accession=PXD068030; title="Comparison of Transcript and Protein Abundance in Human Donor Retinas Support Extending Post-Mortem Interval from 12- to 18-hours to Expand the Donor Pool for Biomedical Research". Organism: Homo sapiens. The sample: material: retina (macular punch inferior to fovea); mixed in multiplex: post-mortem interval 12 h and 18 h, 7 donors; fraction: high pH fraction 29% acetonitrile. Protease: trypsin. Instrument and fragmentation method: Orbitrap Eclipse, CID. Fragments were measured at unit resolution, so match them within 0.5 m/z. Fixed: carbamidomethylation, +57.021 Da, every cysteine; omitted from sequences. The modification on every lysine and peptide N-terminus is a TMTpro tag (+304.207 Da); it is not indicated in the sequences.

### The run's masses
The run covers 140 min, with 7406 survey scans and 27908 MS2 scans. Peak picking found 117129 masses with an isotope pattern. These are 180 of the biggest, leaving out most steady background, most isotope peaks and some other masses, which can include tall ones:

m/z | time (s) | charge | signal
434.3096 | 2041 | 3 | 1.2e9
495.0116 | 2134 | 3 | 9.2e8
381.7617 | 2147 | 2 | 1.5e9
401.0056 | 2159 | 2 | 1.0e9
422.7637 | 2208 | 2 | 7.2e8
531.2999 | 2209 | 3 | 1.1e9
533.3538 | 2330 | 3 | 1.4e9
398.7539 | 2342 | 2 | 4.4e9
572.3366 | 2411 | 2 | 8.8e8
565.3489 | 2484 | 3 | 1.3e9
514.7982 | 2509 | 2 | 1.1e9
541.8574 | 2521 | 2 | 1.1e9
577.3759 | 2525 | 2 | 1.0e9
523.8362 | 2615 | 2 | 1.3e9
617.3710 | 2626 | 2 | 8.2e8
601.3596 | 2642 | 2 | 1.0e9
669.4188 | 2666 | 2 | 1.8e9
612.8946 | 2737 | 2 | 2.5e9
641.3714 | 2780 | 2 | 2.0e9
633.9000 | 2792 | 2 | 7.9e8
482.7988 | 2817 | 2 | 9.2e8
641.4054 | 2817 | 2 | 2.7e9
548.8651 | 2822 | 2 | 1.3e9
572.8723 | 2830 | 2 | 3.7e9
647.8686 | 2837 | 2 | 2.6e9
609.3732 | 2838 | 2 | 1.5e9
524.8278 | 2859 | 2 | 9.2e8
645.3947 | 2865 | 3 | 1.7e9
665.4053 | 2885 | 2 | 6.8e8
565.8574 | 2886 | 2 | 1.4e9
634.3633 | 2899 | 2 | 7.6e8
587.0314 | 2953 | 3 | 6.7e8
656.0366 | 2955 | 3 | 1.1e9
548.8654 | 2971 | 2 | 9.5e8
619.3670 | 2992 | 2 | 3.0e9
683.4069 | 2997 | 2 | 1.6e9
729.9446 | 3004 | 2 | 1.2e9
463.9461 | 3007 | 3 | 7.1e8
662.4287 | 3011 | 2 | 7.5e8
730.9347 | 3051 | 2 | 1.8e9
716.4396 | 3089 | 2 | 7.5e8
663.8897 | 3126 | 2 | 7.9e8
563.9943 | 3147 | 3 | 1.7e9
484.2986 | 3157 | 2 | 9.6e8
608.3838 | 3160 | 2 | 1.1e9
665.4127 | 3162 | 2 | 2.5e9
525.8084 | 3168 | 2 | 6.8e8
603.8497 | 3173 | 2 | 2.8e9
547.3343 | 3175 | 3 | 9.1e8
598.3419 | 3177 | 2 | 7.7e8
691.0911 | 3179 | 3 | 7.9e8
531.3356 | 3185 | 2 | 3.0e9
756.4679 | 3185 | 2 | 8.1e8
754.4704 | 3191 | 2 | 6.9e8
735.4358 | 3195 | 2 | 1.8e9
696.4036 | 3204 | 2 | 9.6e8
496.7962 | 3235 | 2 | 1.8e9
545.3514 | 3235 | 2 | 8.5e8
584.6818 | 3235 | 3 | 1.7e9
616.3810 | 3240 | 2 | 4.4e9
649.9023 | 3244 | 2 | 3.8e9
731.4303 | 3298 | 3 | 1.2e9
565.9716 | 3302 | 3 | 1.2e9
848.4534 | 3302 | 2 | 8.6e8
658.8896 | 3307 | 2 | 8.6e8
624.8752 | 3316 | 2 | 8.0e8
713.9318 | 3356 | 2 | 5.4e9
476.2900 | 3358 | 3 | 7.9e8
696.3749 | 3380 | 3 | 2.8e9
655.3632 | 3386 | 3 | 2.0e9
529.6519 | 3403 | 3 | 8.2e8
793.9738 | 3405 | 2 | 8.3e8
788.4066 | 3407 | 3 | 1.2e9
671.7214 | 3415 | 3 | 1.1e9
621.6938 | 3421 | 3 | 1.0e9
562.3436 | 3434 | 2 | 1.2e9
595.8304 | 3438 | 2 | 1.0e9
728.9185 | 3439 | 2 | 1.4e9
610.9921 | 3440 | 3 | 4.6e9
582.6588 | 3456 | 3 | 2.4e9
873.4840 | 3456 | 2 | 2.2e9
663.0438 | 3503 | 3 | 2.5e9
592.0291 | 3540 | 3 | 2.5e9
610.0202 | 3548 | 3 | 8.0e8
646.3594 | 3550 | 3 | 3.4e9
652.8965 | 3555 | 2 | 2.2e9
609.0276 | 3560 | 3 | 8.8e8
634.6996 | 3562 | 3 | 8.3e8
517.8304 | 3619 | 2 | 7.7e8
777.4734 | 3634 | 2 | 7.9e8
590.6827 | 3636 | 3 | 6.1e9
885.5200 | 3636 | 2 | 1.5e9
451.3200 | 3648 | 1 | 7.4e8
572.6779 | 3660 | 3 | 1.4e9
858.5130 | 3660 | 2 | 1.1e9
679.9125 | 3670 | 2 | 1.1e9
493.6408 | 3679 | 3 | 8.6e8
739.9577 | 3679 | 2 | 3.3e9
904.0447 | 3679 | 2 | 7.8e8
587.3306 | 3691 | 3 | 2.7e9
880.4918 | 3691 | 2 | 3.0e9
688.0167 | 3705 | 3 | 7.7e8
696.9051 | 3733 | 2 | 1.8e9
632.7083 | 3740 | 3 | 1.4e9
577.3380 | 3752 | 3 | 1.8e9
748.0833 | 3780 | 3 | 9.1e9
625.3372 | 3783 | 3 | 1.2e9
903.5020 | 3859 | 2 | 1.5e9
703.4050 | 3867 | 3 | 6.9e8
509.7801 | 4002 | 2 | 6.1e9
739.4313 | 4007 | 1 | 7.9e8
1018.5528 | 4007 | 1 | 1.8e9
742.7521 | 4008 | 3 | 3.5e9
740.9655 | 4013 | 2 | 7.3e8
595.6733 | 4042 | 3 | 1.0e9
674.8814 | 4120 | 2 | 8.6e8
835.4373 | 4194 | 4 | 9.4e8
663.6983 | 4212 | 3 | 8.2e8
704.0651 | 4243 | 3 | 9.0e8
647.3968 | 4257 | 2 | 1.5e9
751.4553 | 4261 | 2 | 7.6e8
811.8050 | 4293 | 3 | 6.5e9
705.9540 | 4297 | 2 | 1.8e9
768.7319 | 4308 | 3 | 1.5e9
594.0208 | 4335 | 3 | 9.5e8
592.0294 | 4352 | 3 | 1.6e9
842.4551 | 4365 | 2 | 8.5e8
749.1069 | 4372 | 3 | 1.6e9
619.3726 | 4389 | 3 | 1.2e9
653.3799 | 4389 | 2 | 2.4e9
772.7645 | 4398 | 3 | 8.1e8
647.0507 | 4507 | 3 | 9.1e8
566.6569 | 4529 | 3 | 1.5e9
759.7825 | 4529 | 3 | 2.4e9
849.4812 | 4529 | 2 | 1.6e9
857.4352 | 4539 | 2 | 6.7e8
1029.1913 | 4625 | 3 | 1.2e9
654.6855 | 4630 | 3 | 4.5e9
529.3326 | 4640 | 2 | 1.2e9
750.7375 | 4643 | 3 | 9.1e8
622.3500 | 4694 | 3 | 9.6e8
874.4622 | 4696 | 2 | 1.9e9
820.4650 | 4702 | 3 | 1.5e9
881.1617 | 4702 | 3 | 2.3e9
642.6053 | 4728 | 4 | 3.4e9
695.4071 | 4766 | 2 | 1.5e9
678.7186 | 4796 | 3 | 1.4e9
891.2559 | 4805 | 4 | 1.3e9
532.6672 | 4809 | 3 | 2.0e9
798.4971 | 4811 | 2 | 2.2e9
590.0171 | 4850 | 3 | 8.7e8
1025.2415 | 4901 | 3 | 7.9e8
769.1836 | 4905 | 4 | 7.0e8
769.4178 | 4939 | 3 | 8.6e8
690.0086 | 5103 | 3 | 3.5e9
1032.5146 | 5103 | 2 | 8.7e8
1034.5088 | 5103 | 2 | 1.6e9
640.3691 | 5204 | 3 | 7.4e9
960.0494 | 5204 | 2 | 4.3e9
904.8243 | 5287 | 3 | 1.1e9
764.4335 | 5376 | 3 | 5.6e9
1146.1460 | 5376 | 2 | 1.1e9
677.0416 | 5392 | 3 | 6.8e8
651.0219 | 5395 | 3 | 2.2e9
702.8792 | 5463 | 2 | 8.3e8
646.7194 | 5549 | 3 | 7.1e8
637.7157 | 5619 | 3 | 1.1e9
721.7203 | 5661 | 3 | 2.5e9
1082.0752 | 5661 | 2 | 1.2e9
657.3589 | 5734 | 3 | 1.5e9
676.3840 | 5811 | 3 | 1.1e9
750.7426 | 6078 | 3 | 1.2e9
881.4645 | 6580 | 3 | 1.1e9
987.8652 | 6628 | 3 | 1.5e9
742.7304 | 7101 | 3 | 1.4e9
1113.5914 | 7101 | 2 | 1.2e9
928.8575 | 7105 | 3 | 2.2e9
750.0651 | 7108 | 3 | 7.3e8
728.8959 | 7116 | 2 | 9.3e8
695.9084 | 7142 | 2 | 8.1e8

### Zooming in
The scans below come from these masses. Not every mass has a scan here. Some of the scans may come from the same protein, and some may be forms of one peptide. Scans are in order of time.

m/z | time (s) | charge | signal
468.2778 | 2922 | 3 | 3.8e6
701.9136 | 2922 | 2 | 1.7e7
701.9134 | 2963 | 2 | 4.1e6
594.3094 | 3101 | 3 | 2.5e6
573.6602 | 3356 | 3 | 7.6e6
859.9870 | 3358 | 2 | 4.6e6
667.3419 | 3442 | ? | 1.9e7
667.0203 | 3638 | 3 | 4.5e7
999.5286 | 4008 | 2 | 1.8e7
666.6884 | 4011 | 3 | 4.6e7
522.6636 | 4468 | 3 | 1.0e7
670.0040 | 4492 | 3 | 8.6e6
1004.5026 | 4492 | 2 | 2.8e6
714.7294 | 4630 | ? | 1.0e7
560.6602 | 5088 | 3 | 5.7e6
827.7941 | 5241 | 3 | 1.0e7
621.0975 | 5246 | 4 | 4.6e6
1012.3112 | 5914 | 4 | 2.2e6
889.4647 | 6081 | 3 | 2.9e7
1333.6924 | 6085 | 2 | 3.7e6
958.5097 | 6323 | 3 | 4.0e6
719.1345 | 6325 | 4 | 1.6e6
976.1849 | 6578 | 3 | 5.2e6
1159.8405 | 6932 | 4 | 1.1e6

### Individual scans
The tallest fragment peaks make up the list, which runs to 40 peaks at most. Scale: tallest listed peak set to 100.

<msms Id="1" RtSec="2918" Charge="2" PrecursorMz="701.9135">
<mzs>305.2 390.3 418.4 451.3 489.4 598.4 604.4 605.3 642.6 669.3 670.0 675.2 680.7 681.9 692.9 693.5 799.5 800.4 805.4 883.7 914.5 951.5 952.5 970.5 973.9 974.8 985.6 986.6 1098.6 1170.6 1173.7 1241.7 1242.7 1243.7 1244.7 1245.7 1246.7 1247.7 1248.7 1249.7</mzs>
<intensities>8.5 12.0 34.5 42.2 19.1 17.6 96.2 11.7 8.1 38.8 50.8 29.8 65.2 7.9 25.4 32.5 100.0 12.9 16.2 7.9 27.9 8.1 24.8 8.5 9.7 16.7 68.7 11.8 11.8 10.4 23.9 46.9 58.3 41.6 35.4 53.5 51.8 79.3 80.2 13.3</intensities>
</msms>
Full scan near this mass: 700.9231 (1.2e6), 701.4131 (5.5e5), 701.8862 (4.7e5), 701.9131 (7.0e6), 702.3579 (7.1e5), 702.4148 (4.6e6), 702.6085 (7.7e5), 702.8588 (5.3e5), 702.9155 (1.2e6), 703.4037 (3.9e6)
Best candidate: LADSNFK (confidence 0.98)
Marked peaks:
390.3 → a1+
418.4 → b1+
451.3 → y1+
489.4 → b2+
598.4 → y2+
604.4 → b3+
605.3 → b3+ isotope
692.9 → prec-H2O++
799.5 → y4+
800.4 → y4+ isotope
805.4 → b5+
914.5 → y5+
952.5 → b6+
985.6 → y6+
986.6 → y6+ isotope

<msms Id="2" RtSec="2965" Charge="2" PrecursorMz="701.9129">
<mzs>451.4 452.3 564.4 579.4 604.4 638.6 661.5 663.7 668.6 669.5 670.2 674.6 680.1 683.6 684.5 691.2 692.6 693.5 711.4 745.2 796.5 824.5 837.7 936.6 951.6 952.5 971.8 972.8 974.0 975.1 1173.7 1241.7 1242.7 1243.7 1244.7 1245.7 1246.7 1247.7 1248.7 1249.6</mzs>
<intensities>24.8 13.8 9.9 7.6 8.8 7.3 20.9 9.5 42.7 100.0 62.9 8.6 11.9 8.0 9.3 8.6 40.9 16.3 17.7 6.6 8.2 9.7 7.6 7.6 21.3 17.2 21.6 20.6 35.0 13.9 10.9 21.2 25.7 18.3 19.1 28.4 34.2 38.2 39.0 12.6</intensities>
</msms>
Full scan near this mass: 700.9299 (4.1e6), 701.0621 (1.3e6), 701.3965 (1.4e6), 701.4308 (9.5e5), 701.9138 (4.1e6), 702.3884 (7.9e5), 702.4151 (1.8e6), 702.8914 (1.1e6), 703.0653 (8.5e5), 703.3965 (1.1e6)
Best candidate: FGSDLQK (confidence 0.98)
Marked peaks:
451.4 → y1+
452.3 → b1+
579.4 → y2+
711.4 → b4+
796.5 → a5+
824.5 → b5+
951.6 → y6+

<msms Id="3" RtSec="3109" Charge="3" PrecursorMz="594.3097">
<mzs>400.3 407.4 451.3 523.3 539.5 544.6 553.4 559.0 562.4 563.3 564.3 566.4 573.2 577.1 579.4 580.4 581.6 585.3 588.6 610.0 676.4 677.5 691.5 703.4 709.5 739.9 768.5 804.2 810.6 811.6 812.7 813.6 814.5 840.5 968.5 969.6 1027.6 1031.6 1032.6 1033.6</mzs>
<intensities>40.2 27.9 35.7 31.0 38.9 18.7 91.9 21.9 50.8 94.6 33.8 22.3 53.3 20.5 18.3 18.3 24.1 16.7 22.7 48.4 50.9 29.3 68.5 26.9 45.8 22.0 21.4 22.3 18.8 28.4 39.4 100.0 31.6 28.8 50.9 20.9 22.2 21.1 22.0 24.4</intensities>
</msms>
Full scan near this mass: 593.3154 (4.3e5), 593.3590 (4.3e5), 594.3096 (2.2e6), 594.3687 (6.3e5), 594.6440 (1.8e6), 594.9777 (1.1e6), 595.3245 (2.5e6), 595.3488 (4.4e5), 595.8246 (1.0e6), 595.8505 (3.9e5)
Best candidate: EQFMQHLYPQR (confidence 0.99)
Marked peaks:
400.3 → y3+
407.4 → y6++ or y9+++
553.4 → b6++
562.4 → b2+
563.3 → y4+
564.3 → y4+ isotope
588.6 → prec-H2O+++
610.0 → b7++
676.4 → y5+
677.5 → y5+ isotope
691.5 → b8++
709.5 → b3+
739.9 → b9++
804.2 → b10++
840.5 → b4+
968.5 → b5+
969.6 → b5+ isotope

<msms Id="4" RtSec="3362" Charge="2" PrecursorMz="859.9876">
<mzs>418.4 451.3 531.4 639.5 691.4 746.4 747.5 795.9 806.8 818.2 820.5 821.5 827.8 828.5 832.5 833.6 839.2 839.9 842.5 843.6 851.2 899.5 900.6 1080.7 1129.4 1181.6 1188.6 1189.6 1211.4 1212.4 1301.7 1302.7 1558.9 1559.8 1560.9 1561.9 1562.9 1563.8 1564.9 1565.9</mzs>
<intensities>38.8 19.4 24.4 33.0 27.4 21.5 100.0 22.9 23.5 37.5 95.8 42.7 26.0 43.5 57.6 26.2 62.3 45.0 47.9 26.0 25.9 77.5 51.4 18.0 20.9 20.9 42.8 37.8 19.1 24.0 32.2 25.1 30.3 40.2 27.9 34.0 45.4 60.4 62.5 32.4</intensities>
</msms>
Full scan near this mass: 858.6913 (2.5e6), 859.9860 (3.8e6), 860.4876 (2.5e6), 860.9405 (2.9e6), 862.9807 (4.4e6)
Best candidate: LICEPYTSK (confidence 0.99)
Marked peaks:
418.4 → b1+
451.3 → y1+
531.4 → b2+
639.5 → y3+
691.4 → b3+
820.5 → b4+
821.5 → b4+ isotope
851.2 → prec-H2O++
899.5 → y5+
900.6 → y5+ isotope
1080.7 → b6+
1181.6 → b7+
1188.6 → y7+
1189.6 → y7+ isotope
1301.7 → y8+
1302.7 → y8+ isotope

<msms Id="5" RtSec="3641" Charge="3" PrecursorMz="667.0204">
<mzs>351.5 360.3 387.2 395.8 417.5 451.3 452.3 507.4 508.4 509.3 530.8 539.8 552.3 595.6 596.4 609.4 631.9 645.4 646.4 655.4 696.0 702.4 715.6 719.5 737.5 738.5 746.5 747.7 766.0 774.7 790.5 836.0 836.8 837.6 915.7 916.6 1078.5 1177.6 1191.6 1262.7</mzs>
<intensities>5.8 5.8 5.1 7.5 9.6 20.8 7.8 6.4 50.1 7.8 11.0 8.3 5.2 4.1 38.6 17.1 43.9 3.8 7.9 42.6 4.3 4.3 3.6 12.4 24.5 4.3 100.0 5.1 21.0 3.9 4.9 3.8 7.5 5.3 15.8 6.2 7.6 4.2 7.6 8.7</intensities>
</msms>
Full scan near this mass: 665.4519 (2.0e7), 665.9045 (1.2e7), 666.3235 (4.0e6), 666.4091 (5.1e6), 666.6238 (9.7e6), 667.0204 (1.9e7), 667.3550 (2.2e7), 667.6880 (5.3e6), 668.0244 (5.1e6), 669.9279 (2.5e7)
Best candidate: MNYDSYLAQTGK (confidence 0.99)
Marked peaks:
451.3 → y1+
508.4 → y2+
509.3 → y2+ isotope
530.8 → b6-H2O++
539.8 → b6++
596.4 → b7++
609.4 → y3+
631.9 → b8++
696.0 → b9++
719.5 → y4-H2O+
737.5 → y4+
738.5 → y4+ isotope
746.5 → b10++
766.0 → b11-H2O++
790.5 → y5-H2O+
1078.5 → b6+
1191.6 → b7+
1262.7 → b8+

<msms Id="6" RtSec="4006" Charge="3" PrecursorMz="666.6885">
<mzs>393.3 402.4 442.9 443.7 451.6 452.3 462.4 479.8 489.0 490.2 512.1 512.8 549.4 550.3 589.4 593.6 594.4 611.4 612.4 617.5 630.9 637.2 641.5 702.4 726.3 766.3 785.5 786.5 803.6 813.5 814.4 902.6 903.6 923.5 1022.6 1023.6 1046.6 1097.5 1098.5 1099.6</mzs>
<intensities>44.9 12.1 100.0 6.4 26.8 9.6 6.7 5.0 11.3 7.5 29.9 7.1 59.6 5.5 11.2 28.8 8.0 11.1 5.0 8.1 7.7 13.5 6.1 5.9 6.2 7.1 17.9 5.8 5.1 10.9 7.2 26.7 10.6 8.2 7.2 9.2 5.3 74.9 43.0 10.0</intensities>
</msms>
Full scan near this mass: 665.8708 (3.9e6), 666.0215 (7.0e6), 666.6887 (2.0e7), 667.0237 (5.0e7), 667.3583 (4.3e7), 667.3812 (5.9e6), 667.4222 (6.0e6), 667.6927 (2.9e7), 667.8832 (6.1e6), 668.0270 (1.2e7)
Best candidate: LTFEQVYSDCK (confidence 0.90)
Marked peaks:
462.4 → b5++
479.8 → y5-H2O++
489.0 → y5++
512.1 → b6++
593.6 → b7++ or y7-H2O++
611.4 → y2+
612.4 → y2+ isotope
637.2 → b8++
726.3 → y3+
813.5 → y4+
814.4 → y4+ isotope
923.5 → b5+
1022.6 → b6+

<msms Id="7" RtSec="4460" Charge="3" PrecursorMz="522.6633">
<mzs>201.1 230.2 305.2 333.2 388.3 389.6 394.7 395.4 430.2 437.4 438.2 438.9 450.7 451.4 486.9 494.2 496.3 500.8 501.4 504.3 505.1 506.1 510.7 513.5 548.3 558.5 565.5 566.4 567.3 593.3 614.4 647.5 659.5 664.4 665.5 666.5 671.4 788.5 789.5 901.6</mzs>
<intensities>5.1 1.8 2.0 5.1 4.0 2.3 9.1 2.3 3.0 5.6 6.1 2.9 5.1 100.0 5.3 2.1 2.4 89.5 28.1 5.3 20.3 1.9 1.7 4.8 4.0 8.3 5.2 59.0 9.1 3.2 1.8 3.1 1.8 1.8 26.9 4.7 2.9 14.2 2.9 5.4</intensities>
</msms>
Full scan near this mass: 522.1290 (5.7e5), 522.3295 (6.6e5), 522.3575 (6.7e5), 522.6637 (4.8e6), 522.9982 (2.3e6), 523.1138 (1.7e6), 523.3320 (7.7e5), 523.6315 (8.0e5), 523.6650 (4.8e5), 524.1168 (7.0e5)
Best candidate: LIQEIVDK (confidence 0.55) or QLLELVDK (confidence 0.30)
Another sequence also explains some of the peaks.
Marked peaks for the leading candidate:
333.2 → y3++
394.7 → b4++
451.4 → y1+ or b5++
500.8 → b6++
548.3 → y2-H2O+
558.5 → b7++
566.4 → y2+
567.3 → y2+ isotope
647.5 → y3-H2O+
659.5 → b3+
665.5 → y3+
666.5 → y3+ isotope
788.5 → b4+
789.5 → b4+ isotope
901.6 → b5+

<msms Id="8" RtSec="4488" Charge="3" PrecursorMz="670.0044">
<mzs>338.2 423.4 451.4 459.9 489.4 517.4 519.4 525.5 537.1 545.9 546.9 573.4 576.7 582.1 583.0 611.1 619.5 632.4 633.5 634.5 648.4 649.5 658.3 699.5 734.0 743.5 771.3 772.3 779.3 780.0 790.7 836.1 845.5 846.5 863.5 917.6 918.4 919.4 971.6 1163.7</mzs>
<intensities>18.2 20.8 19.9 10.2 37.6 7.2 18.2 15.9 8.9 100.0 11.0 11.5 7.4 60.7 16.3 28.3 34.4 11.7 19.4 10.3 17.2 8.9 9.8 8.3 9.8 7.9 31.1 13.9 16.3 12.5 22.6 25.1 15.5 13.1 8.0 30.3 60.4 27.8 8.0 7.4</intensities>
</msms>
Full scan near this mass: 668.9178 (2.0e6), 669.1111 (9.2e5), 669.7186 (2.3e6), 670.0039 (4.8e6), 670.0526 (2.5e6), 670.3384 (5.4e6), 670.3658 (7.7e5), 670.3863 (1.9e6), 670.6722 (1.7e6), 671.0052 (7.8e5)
Best candidate: TLESQNLFCCLYR (confidence 0.99)
Marked peaks:
338.2 → y2+
451.4 → y3+
459.9 → y6++
489.4 → b6++
519.4 → b2+
545.9 → b7++
573.4 → y8++
619.5 → b8++
648.4 → b3+
649.5 → b3+ isotope
699.5 → b9++
771.3 → y5+
772.3 → y5+ isotope
779.3 → b10++
836.1 → b11++
845.5 → b5-H2O+
863.5 → b5+
917.6 → b12++
918.4 → y6+
919.4 → y6+ isotope

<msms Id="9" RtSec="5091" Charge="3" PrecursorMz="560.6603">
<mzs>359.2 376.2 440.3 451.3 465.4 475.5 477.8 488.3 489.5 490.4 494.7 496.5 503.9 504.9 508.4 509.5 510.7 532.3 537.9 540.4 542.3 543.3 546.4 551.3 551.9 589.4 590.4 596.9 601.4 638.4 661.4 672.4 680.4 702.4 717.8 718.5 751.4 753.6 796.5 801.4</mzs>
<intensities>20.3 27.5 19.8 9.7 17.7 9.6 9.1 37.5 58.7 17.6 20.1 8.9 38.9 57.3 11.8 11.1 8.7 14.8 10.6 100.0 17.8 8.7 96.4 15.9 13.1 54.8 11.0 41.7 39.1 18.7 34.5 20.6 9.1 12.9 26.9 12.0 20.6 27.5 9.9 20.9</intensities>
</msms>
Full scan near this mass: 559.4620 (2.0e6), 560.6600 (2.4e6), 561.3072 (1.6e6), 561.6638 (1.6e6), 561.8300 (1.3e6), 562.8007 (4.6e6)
Best candidate: LYGLQEALEIAR (confidence 0.90)
Marked peaks:
359.2 → y3+
465.4 → y8++
488.3 → y4+
504.9 → b6++
540.4 → b7++
596.9 → b8++
601.4 → y5+
638.4 → b3+
661.4 → b9++
672.4 → y6+
717.8 → b10++
751.4 → b4+
753.6 → b11++
801.4 → y7+

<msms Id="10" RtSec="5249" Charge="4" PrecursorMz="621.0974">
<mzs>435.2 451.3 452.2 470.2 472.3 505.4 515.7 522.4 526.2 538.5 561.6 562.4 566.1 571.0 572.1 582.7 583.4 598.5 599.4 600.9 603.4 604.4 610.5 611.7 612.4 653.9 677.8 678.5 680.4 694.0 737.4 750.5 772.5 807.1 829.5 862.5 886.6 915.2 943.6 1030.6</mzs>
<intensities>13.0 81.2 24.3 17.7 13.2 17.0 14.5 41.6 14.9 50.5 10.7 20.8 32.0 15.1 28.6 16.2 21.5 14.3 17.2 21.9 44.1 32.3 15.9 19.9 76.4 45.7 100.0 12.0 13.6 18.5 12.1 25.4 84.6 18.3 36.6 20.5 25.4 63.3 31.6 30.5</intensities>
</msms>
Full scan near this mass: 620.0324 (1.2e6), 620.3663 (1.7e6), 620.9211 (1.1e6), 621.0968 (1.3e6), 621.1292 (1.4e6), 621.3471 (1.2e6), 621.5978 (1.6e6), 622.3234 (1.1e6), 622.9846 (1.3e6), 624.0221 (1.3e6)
Best candidate: HLAEQFAVGEIITDMAK (confidence 0.90)
Marked peaks:
435.2 → y5++
451.3 → y1+
452.2 → y1+ isotope
505.4 → y2-NH3+
522.4 → y2+
598.5 → a3+
600.9 → b8++
694.0 → b10++
737.4 → b4-H2O+
750.5 → b11++ or y4-H2O+
807.1 → b12++
915.2 → b14++
1030.6 → b6+

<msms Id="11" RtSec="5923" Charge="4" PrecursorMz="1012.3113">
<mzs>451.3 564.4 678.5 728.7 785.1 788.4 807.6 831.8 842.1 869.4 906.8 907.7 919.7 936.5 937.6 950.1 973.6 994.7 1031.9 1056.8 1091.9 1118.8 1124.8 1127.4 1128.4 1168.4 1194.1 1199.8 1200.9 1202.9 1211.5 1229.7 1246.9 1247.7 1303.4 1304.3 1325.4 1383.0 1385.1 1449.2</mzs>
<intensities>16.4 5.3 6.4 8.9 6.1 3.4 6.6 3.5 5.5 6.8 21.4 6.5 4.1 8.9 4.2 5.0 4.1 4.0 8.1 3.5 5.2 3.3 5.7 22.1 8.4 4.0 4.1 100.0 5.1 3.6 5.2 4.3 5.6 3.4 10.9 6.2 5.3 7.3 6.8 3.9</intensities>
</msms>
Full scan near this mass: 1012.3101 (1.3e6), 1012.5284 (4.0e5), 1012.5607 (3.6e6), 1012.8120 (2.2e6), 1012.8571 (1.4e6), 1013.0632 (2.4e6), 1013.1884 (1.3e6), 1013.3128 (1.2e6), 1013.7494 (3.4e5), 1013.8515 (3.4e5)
Best candidate: YIKDDVILNEPSADAPAALYQTIEENIK (confidence 0.99)
Marked peaks:
451.3 → y1+
564.4 → y2+
678.5 → y3+
728.7 → b7++
785.1 → b8++
807.6 → y4+
842.1 → b9++
906.8 → b10++
936.5 → y5+
937.6 → y5+ isotope
1091.9 → b14++
1127.4 → b15++
1211.5 → b17++
1246.9 → b18++
1303.4 → b19++

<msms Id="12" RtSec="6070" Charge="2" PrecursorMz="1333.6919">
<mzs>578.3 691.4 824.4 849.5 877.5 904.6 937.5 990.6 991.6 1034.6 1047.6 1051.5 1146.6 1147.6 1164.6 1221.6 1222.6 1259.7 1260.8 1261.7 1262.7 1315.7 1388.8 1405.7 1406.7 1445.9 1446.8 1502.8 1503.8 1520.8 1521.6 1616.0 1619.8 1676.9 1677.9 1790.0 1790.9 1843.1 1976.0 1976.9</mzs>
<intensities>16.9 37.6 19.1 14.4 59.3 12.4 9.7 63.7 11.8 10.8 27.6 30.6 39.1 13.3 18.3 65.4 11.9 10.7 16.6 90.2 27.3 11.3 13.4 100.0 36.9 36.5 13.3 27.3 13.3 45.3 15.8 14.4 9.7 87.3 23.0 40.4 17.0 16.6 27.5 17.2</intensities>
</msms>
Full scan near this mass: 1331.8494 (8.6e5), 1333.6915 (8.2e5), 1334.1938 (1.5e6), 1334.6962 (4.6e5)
Best candidate: GSELWLGVDALGLNIYEQNDR (confidence 0.99)
Marked peaks:
578.3 → b3+
691.4 → b4+
824.4 → y6+
849.5 → a5+
877.5 → b5+
937.5 → y7+
990.6 → b6+
991.6 → b6+ isotope
1047.6 → b7+
1051.5 → y8+
1146.6 → b8+
1147.6 → b8+ isotope
1164.6 → y9+
1221.6 → y10+
1222.6 → y10+ isotope
1261.7 → b9+
1262.7 → b9+ isotope
1315.7 → b10-NH3+
1388.8 → y12-NH3+
1405.7 → y12+
1406.7 → y12+ isotope
1445.9 → b11+
1446.8 → b11+ isotope
1502.8 → b12+
1503.8 → b12+ isotope
1520.8 → y13+
1521.6 → y13+ isotope
1616.0 → b13+
1619.8 → y14+
1676.9 → y15+
1677.9 → y15+ isotope
1790.0 → y16+
1790.9 → y16+ isotope
1843.1 → b15+
1976.0 → y17+
1976.9 → y17+ isotope

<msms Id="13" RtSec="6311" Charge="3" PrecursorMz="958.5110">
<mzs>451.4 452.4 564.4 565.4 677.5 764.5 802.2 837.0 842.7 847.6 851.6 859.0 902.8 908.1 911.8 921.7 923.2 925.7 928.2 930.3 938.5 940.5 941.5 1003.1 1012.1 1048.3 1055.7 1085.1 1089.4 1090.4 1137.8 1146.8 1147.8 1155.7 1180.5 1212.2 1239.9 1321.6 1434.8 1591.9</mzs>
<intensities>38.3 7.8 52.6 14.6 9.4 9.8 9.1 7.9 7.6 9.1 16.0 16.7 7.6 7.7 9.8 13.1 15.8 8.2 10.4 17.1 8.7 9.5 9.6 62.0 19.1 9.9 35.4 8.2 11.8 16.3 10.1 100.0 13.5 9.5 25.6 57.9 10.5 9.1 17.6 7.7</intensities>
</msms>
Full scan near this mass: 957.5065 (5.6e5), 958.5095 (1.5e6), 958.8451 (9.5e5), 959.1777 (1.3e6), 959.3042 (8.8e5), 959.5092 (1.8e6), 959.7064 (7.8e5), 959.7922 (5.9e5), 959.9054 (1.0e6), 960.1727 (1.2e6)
Best candidate: MEPQDSSLEICVESLSSLLK (confidence 0.99)
Marked peaks:
451.4 → y1+
452.4 → y1+ isotope
564.4 → y2+
677.5 → y3+
764.5 → y4+
847.6 → b12++
851.6 → y5+
902.8 → b13-H2O++
941.5 → y14++
1003.1 → b15-H2O++
1012.1 → b15++
1055.7 → b16++
1146.8 → b18-H2O++
1212.2 → b19++
1321.6 → b9+
1434.8 → b10+

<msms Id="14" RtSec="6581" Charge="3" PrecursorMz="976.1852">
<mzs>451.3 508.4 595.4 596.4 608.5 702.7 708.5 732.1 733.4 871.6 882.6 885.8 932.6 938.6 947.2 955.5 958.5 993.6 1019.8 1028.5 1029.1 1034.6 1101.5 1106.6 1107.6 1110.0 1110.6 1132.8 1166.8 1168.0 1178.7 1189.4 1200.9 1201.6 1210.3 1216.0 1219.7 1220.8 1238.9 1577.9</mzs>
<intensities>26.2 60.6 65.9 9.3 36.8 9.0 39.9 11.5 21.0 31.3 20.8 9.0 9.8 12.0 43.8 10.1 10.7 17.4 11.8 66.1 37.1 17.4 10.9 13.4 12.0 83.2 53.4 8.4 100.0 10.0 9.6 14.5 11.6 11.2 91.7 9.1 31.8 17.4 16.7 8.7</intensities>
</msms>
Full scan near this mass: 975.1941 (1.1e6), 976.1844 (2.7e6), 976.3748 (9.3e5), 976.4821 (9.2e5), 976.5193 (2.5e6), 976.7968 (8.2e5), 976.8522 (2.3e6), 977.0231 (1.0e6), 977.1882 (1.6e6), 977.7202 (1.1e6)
Best candidate: VLDTPYLLNEDWEYYLSGK (confidence 0.99)
Marked peaks:
451.3 → y1+
508.4 → y2+
595.4 → y3+
596.4 → y3+ isotope
708.5 → y4+
732.1 → b10++
733.4 → b4+
871.6 → y5+
882.6 → b12++
947.2 → b13++
958.5 → y13-H2O++
993.6 → b6+
1028.5 → b14++
1034.6 → y6+
1106.6 → b7+
1110.0 → b15++
1166.8 → b16++
1210.3 → b17++
1219.7 → b8+
1220.8 → b8+ isotope
1238.9 → b18++
1577.9 → b11+

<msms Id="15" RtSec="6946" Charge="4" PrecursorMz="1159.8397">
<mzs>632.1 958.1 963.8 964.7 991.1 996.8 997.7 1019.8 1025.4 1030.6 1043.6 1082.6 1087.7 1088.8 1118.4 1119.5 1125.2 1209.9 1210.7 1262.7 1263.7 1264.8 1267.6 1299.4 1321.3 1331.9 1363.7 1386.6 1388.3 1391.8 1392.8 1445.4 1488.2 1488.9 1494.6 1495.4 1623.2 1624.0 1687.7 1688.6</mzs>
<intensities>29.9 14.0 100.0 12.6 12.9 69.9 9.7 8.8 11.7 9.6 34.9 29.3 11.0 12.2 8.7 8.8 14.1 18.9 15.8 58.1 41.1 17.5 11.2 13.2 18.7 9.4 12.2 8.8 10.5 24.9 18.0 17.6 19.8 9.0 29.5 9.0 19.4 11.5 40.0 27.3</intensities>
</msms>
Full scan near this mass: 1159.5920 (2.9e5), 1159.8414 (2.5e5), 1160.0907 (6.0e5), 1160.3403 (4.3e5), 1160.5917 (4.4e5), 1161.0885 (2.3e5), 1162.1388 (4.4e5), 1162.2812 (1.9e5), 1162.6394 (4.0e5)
Best candidate: TLNQDEFASFPHLEELELNENIVSAVEPGAFNNLFNLR at M+1 (confidence 0.40) or TLN[Deamidated]QDEFASFPHLEELELNENIVSAVEPGAFNNLFNLR (confidence 0.05) or TLNQDEFASFPHLEELELN[Deamidated]ENIVSAVEPGAFNNLFNLR (confidence 0.05)
Marked peaks for the leading candidate:
632.1 → y11++
1043.6 → y19-H2O++
1088.8 → b16++
1209.9 → b18++
1262.7 → y11+
1263.7 → y11+ isotope
1388.3 → b21++
1391.8 → y12+
1392.8 → y12+ isotope
1494.6 → b23++
1623.2 → b26++
1687.7 → b27++

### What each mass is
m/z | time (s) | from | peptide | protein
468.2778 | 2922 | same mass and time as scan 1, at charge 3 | LADSNFK | PROM1
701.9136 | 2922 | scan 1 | LADSNFK | PROM1
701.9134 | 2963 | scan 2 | FGSDLQK | VRK1
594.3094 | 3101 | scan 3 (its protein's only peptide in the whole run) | EQFMQHLYPQR | TYW5 (rests on one peptide)
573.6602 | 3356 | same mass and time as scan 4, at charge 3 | LICEPYTSK | PROM1
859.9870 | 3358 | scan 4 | LICEPYTSK | PROM1
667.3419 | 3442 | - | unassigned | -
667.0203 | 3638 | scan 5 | MNYDSYLAQTGK | PROM1
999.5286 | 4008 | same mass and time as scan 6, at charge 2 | LTFEQVYSDCK | PROM1
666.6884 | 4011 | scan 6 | LTFEQVYSDCK | PROM1
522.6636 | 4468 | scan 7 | LIQEIVDK (uncertain) | -
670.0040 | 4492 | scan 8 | TLESQNLFCCLYR | VAC14
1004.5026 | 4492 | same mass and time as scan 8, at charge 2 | TLESQNLFCCLYR | VAC14
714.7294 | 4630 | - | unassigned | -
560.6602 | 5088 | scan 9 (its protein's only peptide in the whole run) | LYGLQEALEIAR | TCF20 (rests on one peptide)
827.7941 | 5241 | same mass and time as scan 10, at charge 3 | HLAEQFAVGEIITDMAK | VRK1
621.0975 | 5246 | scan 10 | HLAEQFAVGEIITDMAK | VRK1
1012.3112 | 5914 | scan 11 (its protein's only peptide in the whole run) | YIKDDVILNEPSADAPAALYQTIEENIK | ITM2B (rests on one peptide)
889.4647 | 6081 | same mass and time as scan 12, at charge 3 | GSELWLGVDALGLNIYEQNDR | MSN
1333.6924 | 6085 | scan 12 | GSELWLGVDALGLNIYEQNDR | MSN
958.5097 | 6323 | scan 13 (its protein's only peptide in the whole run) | MEPQDSSLEICVESLSSLLK | HECTD1 (rests on one peptide)
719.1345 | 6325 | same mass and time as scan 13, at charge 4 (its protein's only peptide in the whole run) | MEPQDSSLEICVESLSSLLK | HECTD1 (rests on one peptide)
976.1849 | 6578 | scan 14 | VLDTPYLLNEDWEYYLSGK | PROM1
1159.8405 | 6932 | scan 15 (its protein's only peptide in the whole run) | TLNQDEFASFPHLEELELNENIVSAVEPGAFNNLFNLR at M+1 (only a guess) | LINGO1, if the peptide is right (rests on one peptide)

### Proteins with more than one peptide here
- Scans 1, 4, 5, 6 and 14: 5 peptides of Prominin-1 (PROM1, O43490). These scans cover residues 193-199, 514-522, 527-545, 554-564 and 629-640 of its 865 residues.
- Scans 2 and 10: 2 peptides of Serine/threonine-protein kinase VRK1 (VRK1, Q99986). These scans cover residues 18-34 and 134-140 of its 396 residues.